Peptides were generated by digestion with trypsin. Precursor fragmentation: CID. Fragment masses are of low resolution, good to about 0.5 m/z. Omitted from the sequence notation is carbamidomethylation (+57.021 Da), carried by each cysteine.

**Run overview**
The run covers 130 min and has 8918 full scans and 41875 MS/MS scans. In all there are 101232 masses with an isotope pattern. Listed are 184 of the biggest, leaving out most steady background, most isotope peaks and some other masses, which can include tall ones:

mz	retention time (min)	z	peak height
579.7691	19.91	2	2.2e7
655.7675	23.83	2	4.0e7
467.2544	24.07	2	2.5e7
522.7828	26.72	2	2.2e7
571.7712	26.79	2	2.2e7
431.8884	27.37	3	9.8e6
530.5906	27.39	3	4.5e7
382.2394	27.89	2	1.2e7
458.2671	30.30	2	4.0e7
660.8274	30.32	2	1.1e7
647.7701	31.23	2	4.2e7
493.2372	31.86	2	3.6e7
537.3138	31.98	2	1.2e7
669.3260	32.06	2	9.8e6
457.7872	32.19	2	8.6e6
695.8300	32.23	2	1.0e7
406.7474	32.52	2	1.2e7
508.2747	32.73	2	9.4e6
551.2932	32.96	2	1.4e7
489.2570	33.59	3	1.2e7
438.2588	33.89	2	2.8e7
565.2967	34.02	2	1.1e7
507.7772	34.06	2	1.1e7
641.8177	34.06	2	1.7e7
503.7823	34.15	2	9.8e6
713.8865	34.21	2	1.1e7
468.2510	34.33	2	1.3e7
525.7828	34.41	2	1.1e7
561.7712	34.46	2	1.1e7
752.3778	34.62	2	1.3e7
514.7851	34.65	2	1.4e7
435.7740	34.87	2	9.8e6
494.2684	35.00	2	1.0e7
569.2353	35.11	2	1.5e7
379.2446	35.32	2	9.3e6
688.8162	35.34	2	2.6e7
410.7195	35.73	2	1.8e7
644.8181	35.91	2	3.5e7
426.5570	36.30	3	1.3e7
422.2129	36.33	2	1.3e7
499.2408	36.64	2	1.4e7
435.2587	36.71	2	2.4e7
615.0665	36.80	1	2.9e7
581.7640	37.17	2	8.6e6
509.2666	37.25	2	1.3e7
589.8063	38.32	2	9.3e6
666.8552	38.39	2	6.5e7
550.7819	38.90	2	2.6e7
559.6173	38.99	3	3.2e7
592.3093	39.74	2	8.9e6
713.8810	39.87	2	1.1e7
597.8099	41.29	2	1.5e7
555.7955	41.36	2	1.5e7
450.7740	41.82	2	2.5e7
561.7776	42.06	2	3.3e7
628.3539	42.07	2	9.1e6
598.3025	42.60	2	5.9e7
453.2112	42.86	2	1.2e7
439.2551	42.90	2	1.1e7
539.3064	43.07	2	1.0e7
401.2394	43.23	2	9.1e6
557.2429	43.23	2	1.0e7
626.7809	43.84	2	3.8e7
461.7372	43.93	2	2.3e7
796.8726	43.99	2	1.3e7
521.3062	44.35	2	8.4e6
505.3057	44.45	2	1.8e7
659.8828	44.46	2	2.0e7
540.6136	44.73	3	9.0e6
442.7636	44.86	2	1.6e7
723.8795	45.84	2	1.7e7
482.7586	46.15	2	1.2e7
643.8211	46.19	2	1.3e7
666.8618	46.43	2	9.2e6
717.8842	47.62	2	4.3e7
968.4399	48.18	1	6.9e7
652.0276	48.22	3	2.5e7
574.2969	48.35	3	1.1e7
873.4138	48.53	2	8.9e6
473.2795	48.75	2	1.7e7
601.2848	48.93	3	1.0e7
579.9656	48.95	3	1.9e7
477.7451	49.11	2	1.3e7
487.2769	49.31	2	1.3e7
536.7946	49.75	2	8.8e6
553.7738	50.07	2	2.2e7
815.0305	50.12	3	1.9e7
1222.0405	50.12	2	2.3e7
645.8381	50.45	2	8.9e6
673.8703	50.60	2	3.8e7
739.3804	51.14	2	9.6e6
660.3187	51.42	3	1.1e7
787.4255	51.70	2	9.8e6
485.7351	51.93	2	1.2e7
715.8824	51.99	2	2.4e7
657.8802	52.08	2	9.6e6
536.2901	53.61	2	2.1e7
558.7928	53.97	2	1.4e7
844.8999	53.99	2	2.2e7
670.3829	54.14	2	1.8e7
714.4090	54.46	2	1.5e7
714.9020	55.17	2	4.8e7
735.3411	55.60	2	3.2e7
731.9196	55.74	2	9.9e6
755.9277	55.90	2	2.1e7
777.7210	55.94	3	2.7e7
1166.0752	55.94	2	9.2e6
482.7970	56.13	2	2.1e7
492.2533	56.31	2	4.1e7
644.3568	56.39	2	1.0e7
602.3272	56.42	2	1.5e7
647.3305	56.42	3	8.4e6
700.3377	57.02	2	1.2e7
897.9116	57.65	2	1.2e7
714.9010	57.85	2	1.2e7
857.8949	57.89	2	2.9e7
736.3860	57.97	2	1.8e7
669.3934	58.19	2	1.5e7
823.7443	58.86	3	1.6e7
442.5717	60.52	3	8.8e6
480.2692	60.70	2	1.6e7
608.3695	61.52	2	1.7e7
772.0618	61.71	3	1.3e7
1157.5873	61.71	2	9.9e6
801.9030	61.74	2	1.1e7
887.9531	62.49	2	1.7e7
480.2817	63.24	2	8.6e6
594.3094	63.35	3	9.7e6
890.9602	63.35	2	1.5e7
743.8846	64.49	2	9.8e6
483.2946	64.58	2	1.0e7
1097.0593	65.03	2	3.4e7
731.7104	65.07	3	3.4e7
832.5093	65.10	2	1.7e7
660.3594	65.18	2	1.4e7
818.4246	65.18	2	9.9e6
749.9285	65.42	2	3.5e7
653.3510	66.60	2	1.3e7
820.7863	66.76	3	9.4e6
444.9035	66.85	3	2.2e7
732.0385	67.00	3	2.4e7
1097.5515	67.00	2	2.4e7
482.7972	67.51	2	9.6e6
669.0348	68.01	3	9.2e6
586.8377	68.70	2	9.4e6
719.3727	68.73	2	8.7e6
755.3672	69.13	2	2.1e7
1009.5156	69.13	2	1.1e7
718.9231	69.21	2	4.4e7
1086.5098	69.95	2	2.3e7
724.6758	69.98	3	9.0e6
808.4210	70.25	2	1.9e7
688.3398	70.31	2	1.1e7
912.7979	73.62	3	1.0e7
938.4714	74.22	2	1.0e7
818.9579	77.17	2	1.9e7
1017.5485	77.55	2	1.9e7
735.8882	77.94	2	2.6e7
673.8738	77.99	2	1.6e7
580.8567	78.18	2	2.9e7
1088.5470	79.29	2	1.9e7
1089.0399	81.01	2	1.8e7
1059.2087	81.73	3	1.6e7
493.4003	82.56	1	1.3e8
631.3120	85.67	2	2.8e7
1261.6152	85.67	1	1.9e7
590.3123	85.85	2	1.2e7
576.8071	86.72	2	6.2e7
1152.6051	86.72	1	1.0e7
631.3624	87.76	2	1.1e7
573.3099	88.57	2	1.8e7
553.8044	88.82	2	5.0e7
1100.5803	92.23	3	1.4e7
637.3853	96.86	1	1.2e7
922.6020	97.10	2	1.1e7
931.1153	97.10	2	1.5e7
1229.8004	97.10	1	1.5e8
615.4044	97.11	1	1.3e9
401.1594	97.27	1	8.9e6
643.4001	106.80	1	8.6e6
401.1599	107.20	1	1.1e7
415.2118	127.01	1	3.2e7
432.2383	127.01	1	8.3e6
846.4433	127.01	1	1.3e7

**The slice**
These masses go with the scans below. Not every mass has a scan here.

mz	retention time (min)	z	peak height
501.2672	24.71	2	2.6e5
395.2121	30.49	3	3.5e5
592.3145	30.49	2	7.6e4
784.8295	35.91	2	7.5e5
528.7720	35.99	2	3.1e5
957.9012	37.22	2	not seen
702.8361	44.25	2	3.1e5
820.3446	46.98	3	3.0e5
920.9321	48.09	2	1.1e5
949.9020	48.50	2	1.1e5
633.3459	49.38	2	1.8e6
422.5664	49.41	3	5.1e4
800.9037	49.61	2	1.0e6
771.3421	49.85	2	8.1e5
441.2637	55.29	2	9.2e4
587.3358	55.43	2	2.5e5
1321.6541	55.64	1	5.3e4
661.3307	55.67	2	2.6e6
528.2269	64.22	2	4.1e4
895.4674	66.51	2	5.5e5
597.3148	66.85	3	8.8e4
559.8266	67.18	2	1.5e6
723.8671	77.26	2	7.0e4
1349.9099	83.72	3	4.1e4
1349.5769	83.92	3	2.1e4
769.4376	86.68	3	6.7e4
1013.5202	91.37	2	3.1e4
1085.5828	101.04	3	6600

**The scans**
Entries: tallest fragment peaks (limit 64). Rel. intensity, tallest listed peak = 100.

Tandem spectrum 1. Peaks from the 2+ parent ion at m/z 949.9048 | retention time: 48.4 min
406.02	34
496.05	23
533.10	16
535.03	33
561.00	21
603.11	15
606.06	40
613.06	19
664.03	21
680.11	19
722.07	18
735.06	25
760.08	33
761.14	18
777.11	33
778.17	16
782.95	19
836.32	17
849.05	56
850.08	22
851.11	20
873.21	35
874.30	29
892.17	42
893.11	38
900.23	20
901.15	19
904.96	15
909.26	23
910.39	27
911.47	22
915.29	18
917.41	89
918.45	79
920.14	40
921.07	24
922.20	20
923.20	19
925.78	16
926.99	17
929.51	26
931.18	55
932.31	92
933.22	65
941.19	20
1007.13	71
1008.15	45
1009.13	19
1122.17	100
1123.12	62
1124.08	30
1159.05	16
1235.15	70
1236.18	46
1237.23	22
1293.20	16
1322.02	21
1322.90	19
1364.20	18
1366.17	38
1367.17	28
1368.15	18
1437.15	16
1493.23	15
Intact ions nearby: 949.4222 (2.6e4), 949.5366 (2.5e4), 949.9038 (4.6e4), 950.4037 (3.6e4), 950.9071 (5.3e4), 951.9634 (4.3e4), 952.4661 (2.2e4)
Peptide: FGEQAMLDSANEAEACR [confident]
Matched peaks: 406.02 = y3 | 533.10 = b5 | 535.03 = y4 | 606.06 = y5 | 664.03 = b6 | 735.06 = y6 | 760.08 = b7-NH3 | 761.14 = b7-NH3 isotope | 777.11 = b7 | 778.17 = b7 isotope | 849.05 = y7 | 850.08 = y7 isotope | 892.17 = b8 | 920.14 = y8 | 921.07 = y8 isotope | 1007.13 = y9 | 1008.15 = y9 isotope | 1122.17 = y10 | 1123.12 = y10 isotope | 1235.15 = y11 | 1236.18 = y11 isotope | 1293.20 = b12 | 1364.20 = b13 | 1366.17 = y12 | 1367.17 = y12 isotope

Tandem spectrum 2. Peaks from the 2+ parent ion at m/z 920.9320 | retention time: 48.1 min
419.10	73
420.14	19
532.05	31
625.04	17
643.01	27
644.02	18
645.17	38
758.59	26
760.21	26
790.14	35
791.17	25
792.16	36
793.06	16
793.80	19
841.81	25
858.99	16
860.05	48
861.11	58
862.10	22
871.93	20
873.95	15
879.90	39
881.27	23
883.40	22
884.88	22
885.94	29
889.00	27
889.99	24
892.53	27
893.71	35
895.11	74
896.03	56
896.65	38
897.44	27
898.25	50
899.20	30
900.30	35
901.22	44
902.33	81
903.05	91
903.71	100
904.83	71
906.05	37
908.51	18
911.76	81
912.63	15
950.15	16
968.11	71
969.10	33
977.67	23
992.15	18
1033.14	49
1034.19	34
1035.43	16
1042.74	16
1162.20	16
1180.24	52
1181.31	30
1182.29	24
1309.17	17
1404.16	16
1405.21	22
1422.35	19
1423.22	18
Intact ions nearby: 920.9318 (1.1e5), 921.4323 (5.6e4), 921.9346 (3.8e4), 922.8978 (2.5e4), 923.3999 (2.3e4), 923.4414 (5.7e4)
Peptide: TGGTSGAEFDGTDLIGNTK [confident]
Matched peaks: 419.10 = y4 | 420.14 = y4 isotope | 532.05 = y5 or b7 | 643.01 = b8-H2O | 645.17 = y6 | 760.21 = y7 | 841.81 = y17(2+) | 861.11 = y8 | 862.10 = y8 isotope | 911.76 = prec-H2O(2+) | 1033.14 = y10 | 1034.19 = y10 isotope | 1162.20 = y11-H2O | 1180.24 = y11 | 1181.31 = y11 isotope | 1309.17 = b14 or y12 | 1422.35 = b15 | 1423.22 = b15 isotope

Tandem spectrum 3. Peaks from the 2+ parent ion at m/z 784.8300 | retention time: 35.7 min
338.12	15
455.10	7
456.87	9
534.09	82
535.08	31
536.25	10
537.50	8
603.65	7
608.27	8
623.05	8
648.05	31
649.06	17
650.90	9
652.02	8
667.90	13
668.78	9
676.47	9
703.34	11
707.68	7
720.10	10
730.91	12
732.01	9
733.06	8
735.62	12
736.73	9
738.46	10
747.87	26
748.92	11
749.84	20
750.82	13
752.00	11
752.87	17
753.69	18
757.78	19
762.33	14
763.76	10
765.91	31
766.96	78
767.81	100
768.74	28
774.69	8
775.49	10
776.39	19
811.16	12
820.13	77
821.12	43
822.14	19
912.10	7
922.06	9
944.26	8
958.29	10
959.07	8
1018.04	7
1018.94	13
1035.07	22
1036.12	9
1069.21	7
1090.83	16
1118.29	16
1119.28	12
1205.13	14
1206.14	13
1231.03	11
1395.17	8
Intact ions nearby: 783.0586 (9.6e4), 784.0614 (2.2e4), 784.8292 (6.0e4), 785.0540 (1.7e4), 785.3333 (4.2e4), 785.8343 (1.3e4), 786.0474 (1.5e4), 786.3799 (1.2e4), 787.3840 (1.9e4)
Peptide: YAESCM(ox)YNPVYR [confident]
Matched peaks: 338.12 = y2 | 534.09 = y4 | 535.08 = y4 isotope | 603.65 = y9(2+) | 648.05 = y5 | 649.06 = y5 isotope | 703.34 = y11(2+) | 775.49 = prec-H2O(2+) | 811.16 = y6 | 958.29 = y7 | 1018.04 = b8-NH3 | 1035.07 = b8 | 1036.12 = b8 isotope | 1118.29 = y8 | 1119.28 = y8 isotope | 1205.13 = y9 | 1206.14 = y9 isotope | 1231.03 = b10

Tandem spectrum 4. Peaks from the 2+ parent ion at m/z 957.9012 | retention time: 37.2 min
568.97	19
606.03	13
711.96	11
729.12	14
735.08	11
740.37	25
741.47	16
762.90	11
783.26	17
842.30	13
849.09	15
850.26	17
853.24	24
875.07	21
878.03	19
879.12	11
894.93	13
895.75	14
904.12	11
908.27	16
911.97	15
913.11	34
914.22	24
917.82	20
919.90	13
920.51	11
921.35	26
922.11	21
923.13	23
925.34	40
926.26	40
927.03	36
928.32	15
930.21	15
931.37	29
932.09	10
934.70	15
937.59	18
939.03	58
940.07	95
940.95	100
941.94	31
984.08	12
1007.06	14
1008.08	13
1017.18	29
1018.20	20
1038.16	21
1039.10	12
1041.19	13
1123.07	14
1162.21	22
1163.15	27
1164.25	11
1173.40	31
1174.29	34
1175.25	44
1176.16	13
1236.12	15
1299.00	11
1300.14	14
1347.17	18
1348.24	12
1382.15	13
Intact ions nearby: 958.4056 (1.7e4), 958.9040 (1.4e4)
Peptide: FGEQAM(ox)LDSANEAEACR [probable]
Matched peaks: 908.27 = b8 | 920.51 = y8

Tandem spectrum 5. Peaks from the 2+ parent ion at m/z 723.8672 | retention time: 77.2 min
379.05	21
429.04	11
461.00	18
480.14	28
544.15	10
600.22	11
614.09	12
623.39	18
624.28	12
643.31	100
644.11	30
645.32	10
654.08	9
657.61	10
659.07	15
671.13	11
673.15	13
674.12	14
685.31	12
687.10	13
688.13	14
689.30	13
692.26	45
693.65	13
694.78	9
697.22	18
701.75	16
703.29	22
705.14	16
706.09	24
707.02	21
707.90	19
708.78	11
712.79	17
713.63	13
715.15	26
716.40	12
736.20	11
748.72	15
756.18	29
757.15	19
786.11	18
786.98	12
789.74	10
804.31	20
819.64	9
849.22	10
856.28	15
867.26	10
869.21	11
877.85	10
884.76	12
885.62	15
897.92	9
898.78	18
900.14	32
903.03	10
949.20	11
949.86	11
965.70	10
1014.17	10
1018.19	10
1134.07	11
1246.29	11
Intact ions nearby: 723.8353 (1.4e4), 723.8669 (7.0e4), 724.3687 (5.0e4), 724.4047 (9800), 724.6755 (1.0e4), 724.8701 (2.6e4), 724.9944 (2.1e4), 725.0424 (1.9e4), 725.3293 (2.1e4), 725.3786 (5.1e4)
Peptide: VTLDDFIYTGFR [confident]
Matched peaks: 379.05 = y3 | 429.04 = b4 | 480.14 = y4 | 544.15 = b5 | 643.31 = y5 | 644.11 = y5 isotope | 673.15 = b6-H2O | 756.18 = y6 | 804.31 = b7

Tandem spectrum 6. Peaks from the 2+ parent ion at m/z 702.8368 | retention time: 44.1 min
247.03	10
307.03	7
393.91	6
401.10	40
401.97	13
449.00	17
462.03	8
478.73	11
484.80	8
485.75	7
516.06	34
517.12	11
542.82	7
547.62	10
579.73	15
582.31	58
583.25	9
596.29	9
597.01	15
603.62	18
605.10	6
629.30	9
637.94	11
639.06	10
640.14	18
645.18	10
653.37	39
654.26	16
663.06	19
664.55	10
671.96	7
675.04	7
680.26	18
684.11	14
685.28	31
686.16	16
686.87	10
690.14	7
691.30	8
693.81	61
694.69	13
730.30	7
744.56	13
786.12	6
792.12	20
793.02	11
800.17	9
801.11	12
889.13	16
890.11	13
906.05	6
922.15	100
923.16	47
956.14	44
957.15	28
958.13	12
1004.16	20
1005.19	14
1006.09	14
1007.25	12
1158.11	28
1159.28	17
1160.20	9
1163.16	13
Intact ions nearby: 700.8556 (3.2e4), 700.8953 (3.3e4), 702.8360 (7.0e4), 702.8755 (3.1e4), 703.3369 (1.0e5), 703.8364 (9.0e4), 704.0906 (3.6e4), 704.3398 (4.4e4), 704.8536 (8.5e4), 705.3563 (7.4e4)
Peptide: VFSDPETLDPER [confident]
Matched peaks: 247.03 = b2 | 401.10 = y3 | 401.97 = y3 isotope | 449.00 = b4 | 478.73 = y8(2+) | 516.06 = y4 | 517.12 = y4 isotope | 579.73 = y10(2+) | 629.30 = y5 | 653.37 = y11(2+) | 675.04 = b6 | 693.81 = prec-H2O(2+) | 730.30 = y6 | 889.13 = b8 | 956.14 = y8 | 957.15 = y8 isotope | 1004.16 = b9 | 1005.19 = b9 isotope | 1158.11 = y10 | 1159.28 = y10 isotope

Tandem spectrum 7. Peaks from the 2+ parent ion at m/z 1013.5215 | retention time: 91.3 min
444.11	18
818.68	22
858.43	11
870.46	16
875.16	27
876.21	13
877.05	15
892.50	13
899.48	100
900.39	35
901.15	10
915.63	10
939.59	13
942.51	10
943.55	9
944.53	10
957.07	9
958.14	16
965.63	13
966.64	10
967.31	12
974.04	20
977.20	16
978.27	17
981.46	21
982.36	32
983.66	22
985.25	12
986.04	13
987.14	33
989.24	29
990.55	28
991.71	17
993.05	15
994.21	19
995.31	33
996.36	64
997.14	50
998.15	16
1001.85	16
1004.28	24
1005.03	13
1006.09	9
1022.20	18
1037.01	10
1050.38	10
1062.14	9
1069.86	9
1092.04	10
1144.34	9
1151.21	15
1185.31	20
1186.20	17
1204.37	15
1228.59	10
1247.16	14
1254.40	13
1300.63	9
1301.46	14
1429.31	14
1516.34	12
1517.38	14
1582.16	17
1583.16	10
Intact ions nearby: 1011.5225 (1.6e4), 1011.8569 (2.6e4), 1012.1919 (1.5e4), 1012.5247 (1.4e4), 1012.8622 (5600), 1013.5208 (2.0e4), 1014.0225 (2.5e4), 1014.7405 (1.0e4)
Peptide: LDPALSEDYFGNFLGLVR [confident]
Matched peaks: 444.11 = y4 | 875.16 = y8 | 876.21 = y8 isotope | 899.48 = y16(2+) | 1022.20 = y9 | 1151.21 = b10 | 1185.31 = y10 | 1186.20 = y10 isotope | 1300.63 = y11 | 1429.31 = y12 | 1516.34 = y13 | 1517.38 = y13 isotope

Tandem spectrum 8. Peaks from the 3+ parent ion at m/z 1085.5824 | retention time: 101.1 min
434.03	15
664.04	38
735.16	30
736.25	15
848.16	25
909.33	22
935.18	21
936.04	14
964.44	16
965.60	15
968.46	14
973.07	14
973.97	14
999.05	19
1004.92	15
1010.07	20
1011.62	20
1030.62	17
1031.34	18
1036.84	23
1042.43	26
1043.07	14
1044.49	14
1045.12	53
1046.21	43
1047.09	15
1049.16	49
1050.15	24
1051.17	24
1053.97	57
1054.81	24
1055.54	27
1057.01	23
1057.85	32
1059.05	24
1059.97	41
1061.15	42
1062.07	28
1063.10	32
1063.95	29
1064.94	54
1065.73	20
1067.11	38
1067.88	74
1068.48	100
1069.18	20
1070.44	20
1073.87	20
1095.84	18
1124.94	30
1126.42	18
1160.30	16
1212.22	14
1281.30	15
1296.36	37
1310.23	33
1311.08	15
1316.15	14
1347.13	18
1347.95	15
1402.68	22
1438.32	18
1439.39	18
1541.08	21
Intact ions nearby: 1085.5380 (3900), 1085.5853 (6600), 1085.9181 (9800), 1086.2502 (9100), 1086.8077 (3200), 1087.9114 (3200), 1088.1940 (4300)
Peptide: GQITNILEENVVQPLLVSTSAISLATECVR [possible]
Matched peaks: 434.03 = y3 | 664.04 = y5 | 735.16 = y6 | 736.25 = y6 isotope | 848.16 = y7 | 909.33 = y17(2+) | 935.18 = y8 | 936.04 = y8 isotope | 973.07 = y18(2+) | 1031.34 = y9-NH3 | 1068.48 = b20(2+) | 1160.30 = b22(2+) | 1296.36 = b25(2+) | 1310.23 = b12 | 1311.08 = b12 isotope | 1541.08 = b29(2+)

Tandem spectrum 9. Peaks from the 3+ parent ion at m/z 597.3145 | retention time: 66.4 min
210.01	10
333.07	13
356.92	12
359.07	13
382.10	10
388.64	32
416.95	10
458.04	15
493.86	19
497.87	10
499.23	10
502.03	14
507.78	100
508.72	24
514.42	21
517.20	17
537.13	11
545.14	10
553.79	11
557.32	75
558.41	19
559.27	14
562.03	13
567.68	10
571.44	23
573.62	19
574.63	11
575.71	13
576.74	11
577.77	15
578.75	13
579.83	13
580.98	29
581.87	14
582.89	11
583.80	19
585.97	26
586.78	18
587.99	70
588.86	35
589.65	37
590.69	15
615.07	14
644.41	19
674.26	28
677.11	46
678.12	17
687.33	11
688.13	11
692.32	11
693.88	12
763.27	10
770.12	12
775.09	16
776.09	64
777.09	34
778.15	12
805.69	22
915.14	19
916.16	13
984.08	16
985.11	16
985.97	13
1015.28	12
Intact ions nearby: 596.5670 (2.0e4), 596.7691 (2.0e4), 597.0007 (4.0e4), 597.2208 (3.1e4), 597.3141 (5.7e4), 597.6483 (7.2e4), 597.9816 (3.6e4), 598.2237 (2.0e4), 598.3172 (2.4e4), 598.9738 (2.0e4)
Peptide: TPLVYLNNVVDGCVAR [probable]
Matched peaks: 388.64 = y7(2+) | 458.04 = b8(2+) | 507.78 = b9(2+) | 557.32 = b10(2+) | 562.03 = y5 | 677.11 = y6 | 678.12 = y6 isotope | 687.33 = b6 | 776.09 = y7 | 777.09 = y7 isotope | 915.14 = b8 | 916.16 = b8 isotope

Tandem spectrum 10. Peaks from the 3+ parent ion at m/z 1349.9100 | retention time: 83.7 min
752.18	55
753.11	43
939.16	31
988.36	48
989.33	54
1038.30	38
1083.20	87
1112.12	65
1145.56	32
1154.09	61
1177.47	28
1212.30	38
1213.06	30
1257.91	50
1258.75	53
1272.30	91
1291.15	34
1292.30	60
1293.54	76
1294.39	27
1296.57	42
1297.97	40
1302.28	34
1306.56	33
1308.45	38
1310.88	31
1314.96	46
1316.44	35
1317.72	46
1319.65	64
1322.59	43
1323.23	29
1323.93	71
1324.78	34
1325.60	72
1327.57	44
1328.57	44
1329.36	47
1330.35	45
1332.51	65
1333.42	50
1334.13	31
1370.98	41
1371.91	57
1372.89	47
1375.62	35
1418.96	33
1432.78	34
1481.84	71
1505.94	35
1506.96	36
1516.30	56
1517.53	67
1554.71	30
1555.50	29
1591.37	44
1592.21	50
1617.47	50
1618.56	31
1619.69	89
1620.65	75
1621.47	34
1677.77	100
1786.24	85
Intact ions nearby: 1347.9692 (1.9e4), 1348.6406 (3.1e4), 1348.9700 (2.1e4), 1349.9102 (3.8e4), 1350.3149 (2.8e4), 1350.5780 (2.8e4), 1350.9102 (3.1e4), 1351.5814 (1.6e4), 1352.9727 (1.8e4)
Peptide: SFNEGCDGGLM(ox)DYAYEFVVQN(deam)HGIDTEDDYPFLGR [possible]; SFNEGCDGGLM(ox)DYAYEFVVQ(deam)NHGIDTEDDYPFLGR [unlikely]
Too few site-determining ions to place the modification firmly.
Matched peaks, assuming the first: 752.18 = y6 | 989.33 = y17(2+) | 1112.12 = y19(2+) | 1293.54 = y22(2+) | 1327.57 = y11 | 1328.57 = y11 isotope | 1375.62 = y23(2+) | 1418.96 = b25(2+) | 1432.78 = y24(2+) | 1591.37 = y27(2+) or b28(2+) | 1619.69 = y28(2+) | 1786.24 = y31(2+)

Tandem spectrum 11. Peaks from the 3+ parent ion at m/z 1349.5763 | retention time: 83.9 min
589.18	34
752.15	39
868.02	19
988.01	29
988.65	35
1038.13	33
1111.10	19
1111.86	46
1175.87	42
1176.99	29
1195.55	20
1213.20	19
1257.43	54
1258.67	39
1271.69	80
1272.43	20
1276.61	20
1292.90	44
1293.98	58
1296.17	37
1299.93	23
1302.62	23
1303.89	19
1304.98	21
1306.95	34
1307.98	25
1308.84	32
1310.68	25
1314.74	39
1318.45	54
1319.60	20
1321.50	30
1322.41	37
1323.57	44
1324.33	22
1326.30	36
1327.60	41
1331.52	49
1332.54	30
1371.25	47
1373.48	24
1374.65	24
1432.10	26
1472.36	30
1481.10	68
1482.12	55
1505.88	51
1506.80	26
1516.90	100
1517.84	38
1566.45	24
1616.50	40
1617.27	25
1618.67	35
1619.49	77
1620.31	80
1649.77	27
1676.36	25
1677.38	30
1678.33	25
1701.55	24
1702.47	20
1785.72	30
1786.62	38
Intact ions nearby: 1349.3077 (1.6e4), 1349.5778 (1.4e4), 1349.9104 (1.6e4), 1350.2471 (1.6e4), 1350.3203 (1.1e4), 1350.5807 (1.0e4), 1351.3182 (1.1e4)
Peptide: SFNEGCDGGLM(ox)DYAYEFVVQNHGIDTEDDYPFLGR [probable]
Matched peaks: 589.18 = y5 | 752.15 = y6 | 988.65 = y17(2+) | 1038.13 = y18(2+) | 1111.86 = y19(2+) | 1175.87 = y20(2+) | 1195.55 = y10-NH3 | 1257.43 = y21(2+) | 1271.69 = y33(3+) | 1292.90 = y22(2+) | 1303.89 = b23(2+) | 1310.68 = y11-NH3 | 1327.60 = y11 | 1432.10 = y24(2+) | 1505.88 = y25(2+) | 1619.49 = y28(2+) | 1785.72 = y31(2+)

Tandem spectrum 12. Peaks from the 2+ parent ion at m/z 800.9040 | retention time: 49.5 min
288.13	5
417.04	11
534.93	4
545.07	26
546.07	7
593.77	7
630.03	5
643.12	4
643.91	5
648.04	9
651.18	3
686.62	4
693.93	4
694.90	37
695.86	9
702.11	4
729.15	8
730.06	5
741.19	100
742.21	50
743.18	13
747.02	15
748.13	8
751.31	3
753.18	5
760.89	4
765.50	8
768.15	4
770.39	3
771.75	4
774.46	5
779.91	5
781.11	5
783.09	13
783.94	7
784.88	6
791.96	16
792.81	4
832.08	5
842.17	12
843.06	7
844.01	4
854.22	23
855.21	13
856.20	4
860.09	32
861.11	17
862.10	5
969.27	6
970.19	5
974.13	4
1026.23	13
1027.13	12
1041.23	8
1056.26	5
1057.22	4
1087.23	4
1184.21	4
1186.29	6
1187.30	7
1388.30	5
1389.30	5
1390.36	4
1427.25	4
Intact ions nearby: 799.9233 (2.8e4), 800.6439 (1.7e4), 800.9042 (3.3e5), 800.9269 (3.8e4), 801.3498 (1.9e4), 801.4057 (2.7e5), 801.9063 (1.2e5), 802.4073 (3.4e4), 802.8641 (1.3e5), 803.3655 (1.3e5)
Peptide: VLSDCGDLPVQEIR [confident]
Matched peaks: 417.04 = y3 | 545.07 = y4 | 546.07 = y4 isotope | 651.18 = y11(2+) | 694.90 = y12(2+) | 729.15 = b7-H2O | 730.06 = b7-H2O isotope | 741.19 = y6 | 742.21 = y6 isotope | 747.02 = b7 | 748.13 = b7 isotope | 751.31 = y13(2+) | 791.96 = prec-H2O(2+) | 842.17 = b8-H2O | 843.06 = b8-H2O isotope | 854.22 = y7 | 855.21 = y7 isotope | 860.09 = b8 | 861.11 = b8 isotope | 969.27 = y8 | 1026.23 = y9 | 1056.26 = b10 | 1184.21 = b11 | 1186.29 = y10

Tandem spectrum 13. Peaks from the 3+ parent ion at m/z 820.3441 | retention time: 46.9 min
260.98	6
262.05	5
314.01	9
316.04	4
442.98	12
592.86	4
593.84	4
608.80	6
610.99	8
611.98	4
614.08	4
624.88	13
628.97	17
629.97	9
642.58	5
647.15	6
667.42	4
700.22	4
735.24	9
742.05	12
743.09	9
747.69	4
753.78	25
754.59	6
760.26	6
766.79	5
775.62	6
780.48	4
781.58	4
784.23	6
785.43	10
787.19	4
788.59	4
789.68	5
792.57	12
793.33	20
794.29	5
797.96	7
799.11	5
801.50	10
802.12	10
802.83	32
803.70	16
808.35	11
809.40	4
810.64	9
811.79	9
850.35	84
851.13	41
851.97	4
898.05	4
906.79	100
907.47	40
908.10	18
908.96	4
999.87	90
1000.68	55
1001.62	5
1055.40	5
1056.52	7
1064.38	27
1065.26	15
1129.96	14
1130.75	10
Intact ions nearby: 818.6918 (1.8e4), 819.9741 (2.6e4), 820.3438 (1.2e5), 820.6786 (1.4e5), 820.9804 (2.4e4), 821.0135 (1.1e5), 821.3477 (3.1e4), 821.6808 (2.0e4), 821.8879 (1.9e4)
Peptide: EAMEWLDDNQSAEKEDYEEK [probable]
Matched peaks: 314.01 = b3-H2O | 647.15 = b5 | 735.24 = y12(2+) | 753.78 = y18(3+) | 793.33 = y13(2+) | 850.35 = y14(2+) | 906.79 = y15(2+) | 999.87 = y16(2+) | 1064.38 = y17(2+) | 1129.96 = y18(2+)

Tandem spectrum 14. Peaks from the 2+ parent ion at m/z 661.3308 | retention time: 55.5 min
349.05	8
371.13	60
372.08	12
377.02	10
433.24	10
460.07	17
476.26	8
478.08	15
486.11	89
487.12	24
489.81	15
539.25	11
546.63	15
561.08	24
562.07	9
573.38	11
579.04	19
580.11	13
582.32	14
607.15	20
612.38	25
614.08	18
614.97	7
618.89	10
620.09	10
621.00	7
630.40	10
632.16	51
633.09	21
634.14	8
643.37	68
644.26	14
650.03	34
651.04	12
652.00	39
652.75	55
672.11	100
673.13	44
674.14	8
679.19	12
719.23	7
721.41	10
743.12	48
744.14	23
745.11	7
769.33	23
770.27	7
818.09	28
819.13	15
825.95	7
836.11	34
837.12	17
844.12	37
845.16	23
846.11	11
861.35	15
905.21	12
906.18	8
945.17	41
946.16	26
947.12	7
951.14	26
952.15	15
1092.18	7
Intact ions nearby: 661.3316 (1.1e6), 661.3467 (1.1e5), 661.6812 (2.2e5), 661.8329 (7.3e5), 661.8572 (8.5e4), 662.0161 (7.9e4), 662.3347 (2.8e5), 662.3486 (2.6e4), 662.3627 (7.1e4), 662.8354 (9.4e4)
Peptide: GTAFTTAWDPVR [confident]
Matched peaks: 349.05 = a4 | 371.13 = y3 | 377.02 = b4 | 460.07 = b5-H2O | 478.08 = b5 | 486.11 = y4 | 487.12 = y4 isotope | 546.63 = y9(2+) | 561.08 = b6-H2O | 562.07 = b6-H2O isotope | 579.04 = b6 | 650.03 = b7 | 651.04 = b7 isotope | 652.00 = prec-H2O(2+) | 672.11 = y5 | 673.13 = y5 isotope | 743.12 = y6 | 744.14 = y6 isotope | 818.09 = b8-H2O | 819.13 = b8-H2O isotope | 836.11 = b8 | 837.12 = b8 isotope | 844.12 = y7 | 845.16 = y7 isotope | 945.17 = y8 | 946.16 = y8 isotope | 951.14 = b9 | 952.15 = b9 isotope | 1092.18 = y9

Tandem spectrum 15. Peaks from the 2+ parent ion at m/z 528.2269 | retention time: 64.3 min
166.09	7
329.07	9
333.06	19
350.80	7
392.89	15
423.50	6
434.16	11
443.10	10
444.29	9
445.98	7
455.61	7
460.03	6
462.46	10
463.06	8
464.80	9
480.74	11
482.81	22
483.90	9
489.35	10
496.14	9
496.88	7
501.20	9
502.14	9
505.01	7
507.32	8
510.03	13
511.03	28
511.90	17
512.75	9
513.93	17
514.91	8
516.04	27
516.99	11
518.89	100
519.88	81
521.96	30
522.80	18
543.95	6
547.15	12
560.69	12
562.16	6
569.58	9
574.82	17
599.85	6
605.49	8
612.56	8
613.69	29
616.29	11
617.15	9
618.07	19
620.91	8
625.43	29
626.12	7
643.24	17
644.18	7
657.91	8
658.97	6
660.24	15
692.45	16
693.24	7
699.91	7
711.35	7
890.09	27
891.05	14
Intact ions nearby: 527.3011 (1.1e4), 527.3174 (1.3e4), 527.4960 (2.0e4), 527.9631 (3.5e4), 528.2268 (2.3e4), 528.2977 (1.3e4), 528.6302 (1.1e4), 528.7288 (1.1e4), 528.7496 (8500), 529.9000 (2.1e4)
Peptide: SFYNTNYF [probable]
Matched peaks: 166.09 = y1 | 329.07 = y2 | 443.10 = y3 | 518.89 = prec-H2O(2+) | 543.95 = y4 | 657.91 = y5 | 890.09 = b7 | 891.05 = b7 isotope

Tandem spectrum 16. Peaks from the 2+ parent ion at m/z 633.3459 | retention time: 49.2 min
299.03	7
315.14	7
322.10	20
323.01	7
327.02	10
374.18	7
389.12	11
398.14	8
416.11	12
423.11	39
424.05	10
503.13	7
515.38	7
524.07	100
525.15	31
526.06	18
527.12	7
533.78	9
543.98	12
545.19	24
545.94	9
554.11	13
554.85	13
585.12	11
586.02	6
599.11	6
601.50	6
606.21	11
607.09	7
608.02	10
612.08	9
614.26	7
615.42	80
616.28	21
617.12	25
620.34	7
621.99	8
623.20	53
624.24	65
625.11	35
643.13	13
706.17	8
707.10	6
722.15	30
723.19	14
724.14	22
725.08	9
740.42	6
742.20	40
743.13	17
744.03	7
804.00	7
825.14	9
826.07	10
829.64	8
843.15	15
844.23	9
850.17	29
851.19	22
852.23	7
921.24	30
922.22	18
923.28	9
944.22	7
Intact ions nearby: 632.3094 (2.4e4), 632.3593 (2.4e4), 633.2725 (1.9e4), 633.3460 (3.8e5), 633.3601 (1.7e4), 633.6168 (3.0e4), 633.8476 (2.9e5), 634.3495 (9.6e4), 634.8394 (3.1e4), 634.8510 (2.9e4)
Peptide: ASSVAQVVTTFR [confident]
Matched peaks: 322.10 = y2 | 327.02 = b4-H2O | 398.14 = b5-H2O | 416.11 = b5 | 423.11 = y3 | 424.05 = y3 isotope | 524.07 = y4 | 525.15 = y4 isotope | 543.98 = b6 | 554.11 = y10(2+) | 606.21 = y5-NH3 | 623.20 = y5 | 624.24 = prec-H2O(2+) | 643.13 = b7 | 722.15 = y6 | 723.19 = y6 isotope | 724.14 = b8-H2O | 725.08 = b8-H2O isotope | 742.20 = b8 | 743.13 = b8 isotope | 843.15 = b9 | 844.23 = b9 isotope | 850.17 = y7 | 921.24 = y8 | 922.22 = y8 isotope | 944.22 = b10

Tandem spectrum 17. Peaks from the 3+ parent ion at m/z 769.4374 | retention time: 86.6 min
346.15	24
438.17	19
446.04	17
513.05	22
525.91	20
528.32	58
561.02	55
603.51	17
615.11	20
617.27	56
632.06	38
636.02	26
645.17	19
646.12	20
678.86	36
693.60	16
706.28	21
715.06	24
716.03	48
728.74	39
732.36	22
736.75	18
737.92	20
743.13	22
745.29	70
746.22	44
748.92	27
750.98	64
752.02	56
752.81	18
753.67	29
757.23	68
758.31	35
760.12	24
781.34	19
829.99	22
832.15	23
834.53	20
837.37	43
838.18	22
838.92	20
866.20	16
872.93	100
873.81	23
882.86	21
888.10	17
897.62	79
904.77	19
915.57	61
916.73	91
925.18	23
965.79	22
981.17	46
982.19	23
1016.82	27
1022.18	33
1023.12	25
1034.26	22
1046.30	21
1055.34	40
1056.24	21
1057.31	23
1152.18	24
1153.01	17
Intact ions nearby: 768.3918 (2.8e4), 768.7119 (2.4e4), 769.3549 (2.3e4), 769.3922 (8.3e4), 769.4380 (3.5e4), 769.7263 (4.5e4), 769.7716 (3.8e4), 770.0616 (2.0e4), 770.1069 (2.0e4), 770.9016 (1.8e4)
Peptide: GIGN(deam)GLPLGAVVTTPEIASVLAQK [likely]
Matched peaks: 346.15 = y3 | 528.32 = y10(2+) | 678.86 = y13(2+) | 706.28 = b8-NH3 | 728.74 = y14(2+) | 834.53 = b10-NH3 | 866.20 = b19-H2O(2+) | 897.62 = y18(2+) | 915.57 = b20-H2O(2+) | 981.17 = b21(2+) | 1016.82 = b22(2+) | 1055.34 = y10 | 1056.24 = y10 isotope

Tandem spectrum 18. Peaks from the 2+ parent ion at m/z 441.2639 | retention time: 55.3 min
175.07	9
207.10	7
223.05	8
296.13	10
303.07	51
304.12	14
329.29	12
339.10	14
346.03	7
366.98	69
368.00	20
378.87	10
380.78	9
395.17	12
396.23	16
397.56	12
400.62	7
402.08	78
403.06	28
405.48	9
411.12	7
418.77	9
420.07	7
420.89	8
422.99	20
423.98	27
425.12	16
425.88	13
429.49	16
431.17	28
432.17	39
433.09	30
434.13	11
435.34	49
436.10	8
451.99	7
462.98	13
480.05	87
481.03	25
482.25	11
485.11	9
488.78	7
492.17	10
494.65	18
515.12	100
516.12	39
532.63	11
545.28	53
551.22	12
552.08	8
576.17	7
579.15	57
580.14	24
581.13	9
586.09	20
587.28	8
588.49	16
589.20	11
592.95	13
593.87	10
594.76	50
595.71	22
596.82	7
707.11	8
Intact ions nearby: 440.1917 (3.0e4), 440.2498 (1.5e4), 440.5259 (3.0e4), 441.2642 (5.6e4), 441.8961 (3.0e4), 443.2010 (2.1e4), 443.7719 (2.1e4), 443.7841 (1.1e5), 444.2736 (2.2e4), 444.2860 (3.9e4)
Peptide: (pyro)-QIAALVQR [confident]
Matched peaks: 175.07 = y1 | 296.13 = b3 | 303.07 = y2 | 366.98 = b4 | 368.00 = b4 isotope | 402.08 = y3 | 403.06 = y3 isotope | 432.17 = prec-H2O(2+) | 480.05 = b5 | 481.03 = b5 isotope | 515.12 = y4 | 516.12 = y4 isotope | 579.15 = b6 | 580.14 = b6 isotope | 586.09 = y5 | 587.28 = y5 isotope | 707.11 = b7

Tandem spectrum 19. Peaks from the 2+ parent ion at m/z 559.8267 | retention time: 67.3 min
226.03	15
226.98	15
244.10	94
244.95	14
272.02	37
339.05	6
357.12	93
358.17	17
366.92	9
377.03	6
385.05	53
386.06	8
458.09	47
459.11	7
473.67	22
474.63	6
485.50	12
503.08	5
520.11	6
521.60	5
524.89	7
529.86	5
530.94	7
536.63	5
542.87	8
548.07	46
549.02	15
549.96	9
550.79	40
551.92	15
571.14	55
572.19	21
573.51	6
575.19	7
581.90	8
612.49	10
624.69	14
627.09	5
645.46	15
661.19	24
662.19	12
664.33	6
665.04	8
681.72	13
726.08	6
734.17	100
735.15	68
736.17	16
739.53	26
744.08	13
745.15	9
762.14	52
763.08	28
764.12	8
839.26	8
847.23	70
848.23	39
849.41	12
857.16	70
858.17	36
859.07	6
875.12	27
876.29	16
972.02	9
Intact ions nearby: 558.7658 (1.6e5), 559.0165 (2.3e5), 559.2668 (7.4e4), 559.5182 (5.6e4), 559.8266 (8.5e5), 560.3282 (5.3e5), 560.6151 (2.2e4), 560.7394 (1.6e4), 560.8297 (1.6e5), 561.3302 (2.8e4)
Peptide: DGVLYITIPK [probable]
Matched peaks: 226.03 = y2-H2O | 244.10 = y2 | 272.02 = b3 | 339.05 = y3-H2O | 357.12 = y3 | 358.17 = y3 isotope | 366.92 = b4-H2O | 385.05 = b4 | 386.06 = b4 isotope | 458.09 = y4 | 459.11 = y4 isotope | 473.67 = y8(2+) | 520.11 = a5 | 548.07 = b5 | 549.02 = b5 isotope | 550.79 = prec-H2O(2+) | 571.14 = y5 | 572.19 = y5 isotope | 661.19 = b6 | 662.19 = b6 isotope | 734.17 = y6 | 744.08 = b7-H2O | 762.14 = b7 | 763.08 = b7 isotope | 847.23 = y7 | 848.23 = y7 isotope | 875.12 = b8 | 876.29 = b8 isotope

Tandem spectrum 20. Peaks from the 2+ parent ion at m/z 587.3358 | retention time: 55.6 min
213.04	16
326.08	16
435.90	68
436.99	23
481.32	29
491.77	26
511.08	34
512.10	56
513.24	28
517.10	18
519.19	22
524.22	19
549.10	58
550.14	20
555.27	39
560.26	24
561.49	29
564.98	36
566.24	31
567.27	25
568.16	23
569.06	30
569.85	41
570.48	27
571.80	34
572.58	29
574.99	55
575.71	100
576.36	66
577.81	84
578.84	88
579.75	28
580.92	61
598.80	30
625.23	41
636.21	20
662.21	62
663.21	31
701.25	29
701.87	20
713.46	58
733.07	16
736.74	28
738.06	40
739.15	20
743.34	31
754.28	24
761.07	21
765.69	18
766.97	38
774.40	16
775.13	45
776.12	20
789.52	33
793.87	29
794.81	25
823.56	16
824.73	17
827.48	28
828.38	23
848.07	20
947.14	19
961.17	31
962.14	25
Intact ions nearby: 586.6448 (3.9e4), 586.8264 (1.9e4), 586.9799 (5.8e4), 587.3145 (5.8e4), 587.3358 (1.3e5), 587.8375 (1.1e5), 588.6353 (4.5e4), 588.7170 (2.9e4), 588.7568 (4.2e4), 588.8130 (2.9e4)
Peptide: LLDAVLLNM(ox)R [probable]
Matched peaks: 435.90 = y3 | 436.99 = y3 isotope | 512.10 = b5 | 549.10 = y4 | 550.14 = y4 isotope | 625.23 = b6 | 662.21 = y5 | 663.21 = y5 isotope

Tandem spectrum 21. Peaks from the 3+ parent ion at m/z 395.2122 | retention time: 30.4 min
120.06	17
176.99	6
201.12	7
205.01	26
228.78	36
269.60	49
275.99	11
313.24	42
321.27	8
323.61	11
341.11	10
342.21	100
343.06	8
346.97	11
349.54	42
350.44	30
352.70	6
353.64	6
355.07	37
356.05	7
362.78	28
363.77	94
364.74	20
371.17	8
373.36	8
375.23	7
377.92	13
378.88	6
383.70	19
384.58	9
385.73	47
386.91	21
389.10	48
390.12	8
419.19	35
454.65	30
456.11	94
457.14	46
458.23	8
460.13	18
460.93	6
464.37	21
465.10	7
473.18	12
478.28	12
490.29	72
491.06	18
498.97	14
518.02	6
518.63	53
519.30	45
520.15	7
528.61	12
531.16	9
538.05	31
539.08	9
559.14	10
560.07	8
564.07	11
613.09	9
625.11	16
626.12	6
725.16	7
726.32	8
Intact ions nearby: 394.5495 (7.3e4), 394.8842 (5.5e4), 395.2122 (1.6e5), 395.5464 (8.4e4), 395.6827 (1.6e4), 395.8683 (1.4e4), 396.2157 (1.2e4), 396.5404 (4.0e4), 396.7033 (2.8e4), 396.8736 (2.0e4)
Peptide: FGAAIVSPEHR [confident]
Matched peaks: 120.06 = Imm-F | 176.99 = a2 | 205.01 = b2 | 269.60 = y4(2+) | 275.99 = b3 | 313.24 = y5(2+) | 323.61 = b7(2+) | 346.97 = b4 | 353.64 = y6-H2O(2+) | 362.78 = y6(2+) | 389.10 = prec-H2O(3+) | 419.19 = y7(2+) | 454.65 = y8(2+) | 460.13 = b5 | 490.29 = y9(2+) | 518.63 = y10(2+) | 538.05 = y4 | 539.08 = y4 isotope | 559.14 = b6 | 625.11 = y5 | 626.12 = y5 isotope

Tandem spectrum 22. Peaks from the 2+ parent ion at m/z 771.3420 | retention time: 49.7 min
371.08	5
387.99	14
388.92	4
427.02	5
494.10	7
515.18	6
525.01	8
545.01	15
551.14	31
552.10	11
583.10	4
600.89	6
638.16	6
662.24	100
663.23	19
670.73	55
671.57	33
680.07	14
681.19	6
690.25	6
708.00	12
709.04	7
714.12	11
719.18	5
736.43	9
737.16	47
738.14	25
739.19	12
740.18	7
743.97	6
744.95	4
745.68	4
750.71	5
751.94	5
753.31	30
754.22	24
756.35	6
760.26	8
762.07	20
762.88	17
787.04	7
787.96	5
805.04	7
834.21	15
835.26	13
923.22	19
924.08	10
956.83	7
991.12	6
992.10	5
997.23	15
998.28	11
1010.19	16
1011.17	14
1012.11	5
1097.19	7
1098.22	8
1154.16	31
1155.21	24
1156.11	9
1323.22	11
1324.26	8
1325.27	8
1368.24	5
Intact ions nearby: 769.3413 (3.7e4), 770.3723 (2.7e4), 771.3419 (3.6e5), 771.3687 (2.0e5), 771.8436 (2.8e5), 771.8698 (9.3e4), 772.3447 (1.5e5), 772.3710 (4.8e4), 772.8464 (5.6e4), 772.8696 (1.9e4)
Peptide: NSWGSSWGEGGYVR [confident]
Matched peaks: 371.08 = b3-NH3 | 387.99 = b3 | 388.92 = b3 isotope | 427.02 = b4-H2O | 494.10 = y4 | 551.14 = y5 | 552.10 = y5 isotope | 670.73 = y12(2+) | 680.07 = y6 | 681.19 = y6 isotope | 714.12 = y13(2+) | 719.18 = y7-H2O | 737.16 = y7 | 738.14 = y7 isotope | 762.07 = prec-H2O(2+) | 787.04 = b7-H2O | 787.96 = b7-H2O isotope | 805.04 = b7 | 923.22 = y8 | 924.08 = y8 isotope | 991.12 = b9 | 1010.19 = y9 | 1097.19 = y10 | 1154.16 = y11 | 1155.21 = y11 isotope

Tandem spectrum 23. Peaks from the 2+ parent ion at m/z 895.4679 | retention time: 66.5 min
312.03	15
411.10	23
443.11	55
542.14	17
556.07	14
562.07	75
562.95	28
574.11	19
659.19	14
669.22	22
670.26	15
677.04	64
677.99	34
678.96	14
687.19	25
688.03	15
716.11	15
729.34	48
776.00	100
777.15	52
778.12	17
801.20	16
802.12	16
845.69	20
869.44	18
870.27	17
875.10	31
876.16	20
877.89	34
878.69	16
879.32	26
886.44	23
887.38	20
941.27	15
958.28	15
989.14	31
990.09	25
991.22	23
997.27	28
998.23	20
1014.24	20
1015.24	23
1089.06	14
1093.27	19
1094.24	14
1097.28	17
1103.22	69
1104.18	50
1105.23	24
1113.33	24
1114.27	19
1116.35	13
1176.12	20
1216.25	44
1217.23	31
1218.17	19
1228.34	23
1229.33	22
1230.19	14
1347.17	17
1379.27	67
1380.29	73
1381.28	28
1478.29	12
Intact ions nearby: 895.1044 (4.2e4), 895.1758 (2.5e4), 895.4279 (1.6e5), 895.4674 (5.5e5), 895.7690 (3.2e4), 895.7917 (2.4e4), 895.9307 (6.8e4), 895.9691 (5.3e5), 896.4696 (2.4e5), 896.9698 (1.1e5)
Same neutral mass as scan 9, in a different charge state and at about the same time. Recurring here: that scan's b6, y5, y6 and y7.
Peptide: TPLVYLNNVVDGCVAR [confident]
Matched peaks: 312.03 = b3 | 411.10 = b4 | 556.07 = b5-H2O | 562.07 = y5 | 562.95 = y5 isotope | 574.11 = b5 | 659.19 = a6 | 669.22 = b6-H2O | 677.04 = y6 | 677.99 = y6 isotope | 687.19 = b6 | 776.00 = y7 | 777.15 = y7 isotope | 801.20 = b7 | 875.10 = y8 | 876.16 = y8 isotope | 886.44 = prec-H2O(2+) | 989.14 = y9 | 997.27 = b9-NH3 | 998.23 = b9-NH3 isotope | 1014.24 = b9 | 1103.22 = y10 | 1104.18 = y10 isotope | 1113.33 = b10 | 1114.27 = b10 isotope | 1216.25 = y11 | 1217.23 = y11 isotope | 1228.34 = b11 | 1229.33 = b11 isotope | 1379.27 = y12 | 1478.29 = y13

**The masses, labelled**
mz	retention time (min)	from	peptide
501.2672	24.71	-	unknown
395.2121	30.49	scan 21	FGAAIVSPEHR
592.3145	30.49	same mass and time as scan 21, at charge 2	FGAAIVSPEHR
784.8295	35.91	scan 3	YAESCM(ox)YNPVYR
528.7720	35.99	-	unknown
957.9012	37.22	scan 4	FGEQAM(ox)LDSANEAEACR
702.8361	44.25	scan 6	VFSDPETLDPER
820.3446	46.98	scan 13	EAMEWLDDNQSAEKEDYEEK
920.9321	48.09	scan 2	TGGTSGAEFDGTDLIGNTK
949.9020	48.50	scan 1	FGEQAMLDSANEAEACR
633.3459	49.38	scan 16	ASSVAQVVTTFR
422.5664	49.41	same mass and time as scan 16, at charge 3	ASSVAQVVTTFR
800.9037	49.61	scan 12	VLSDCGDLPVQEIR
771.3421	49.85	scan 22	NSWGSSWGEGGYVR
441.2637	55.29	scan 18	(pyro)-QIAALVQR
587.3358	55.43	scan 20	LLDAVLLNM(ox)R
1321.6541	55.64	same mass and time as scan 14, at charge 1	GTAFTTAWDPVR
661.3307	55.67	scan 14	GTAFTTAWDPVR
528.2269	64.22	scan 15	SFYNTNYF
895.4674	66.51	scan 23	TPLVYLNNVVDGCVAR
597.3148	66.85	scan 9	TPLVYLNNVVDGCVAR
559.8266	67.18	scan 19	DGVLYITIPK
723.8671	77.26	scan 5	VTLDDFIYTGFR
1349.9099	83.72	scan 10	SFNEGCDGGLM(ox)DYAYEFVVQN(deam)HGIDTEDDYPFLGR (uncertain)
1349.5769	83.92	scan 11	SFNEGCDGGLM(ox)DYAYEFVVQNHGIDTEDDYPFLGR
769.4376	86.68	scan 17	GIGN(deam)GLPLGAVVTTPEIASVLAQK (uncertain)
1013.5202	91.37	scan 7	LDPALSEDYFGNFLGLVR
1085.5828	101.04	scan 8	GQITNILEENVVQPLLVSTSAISLATECVR (uncertain)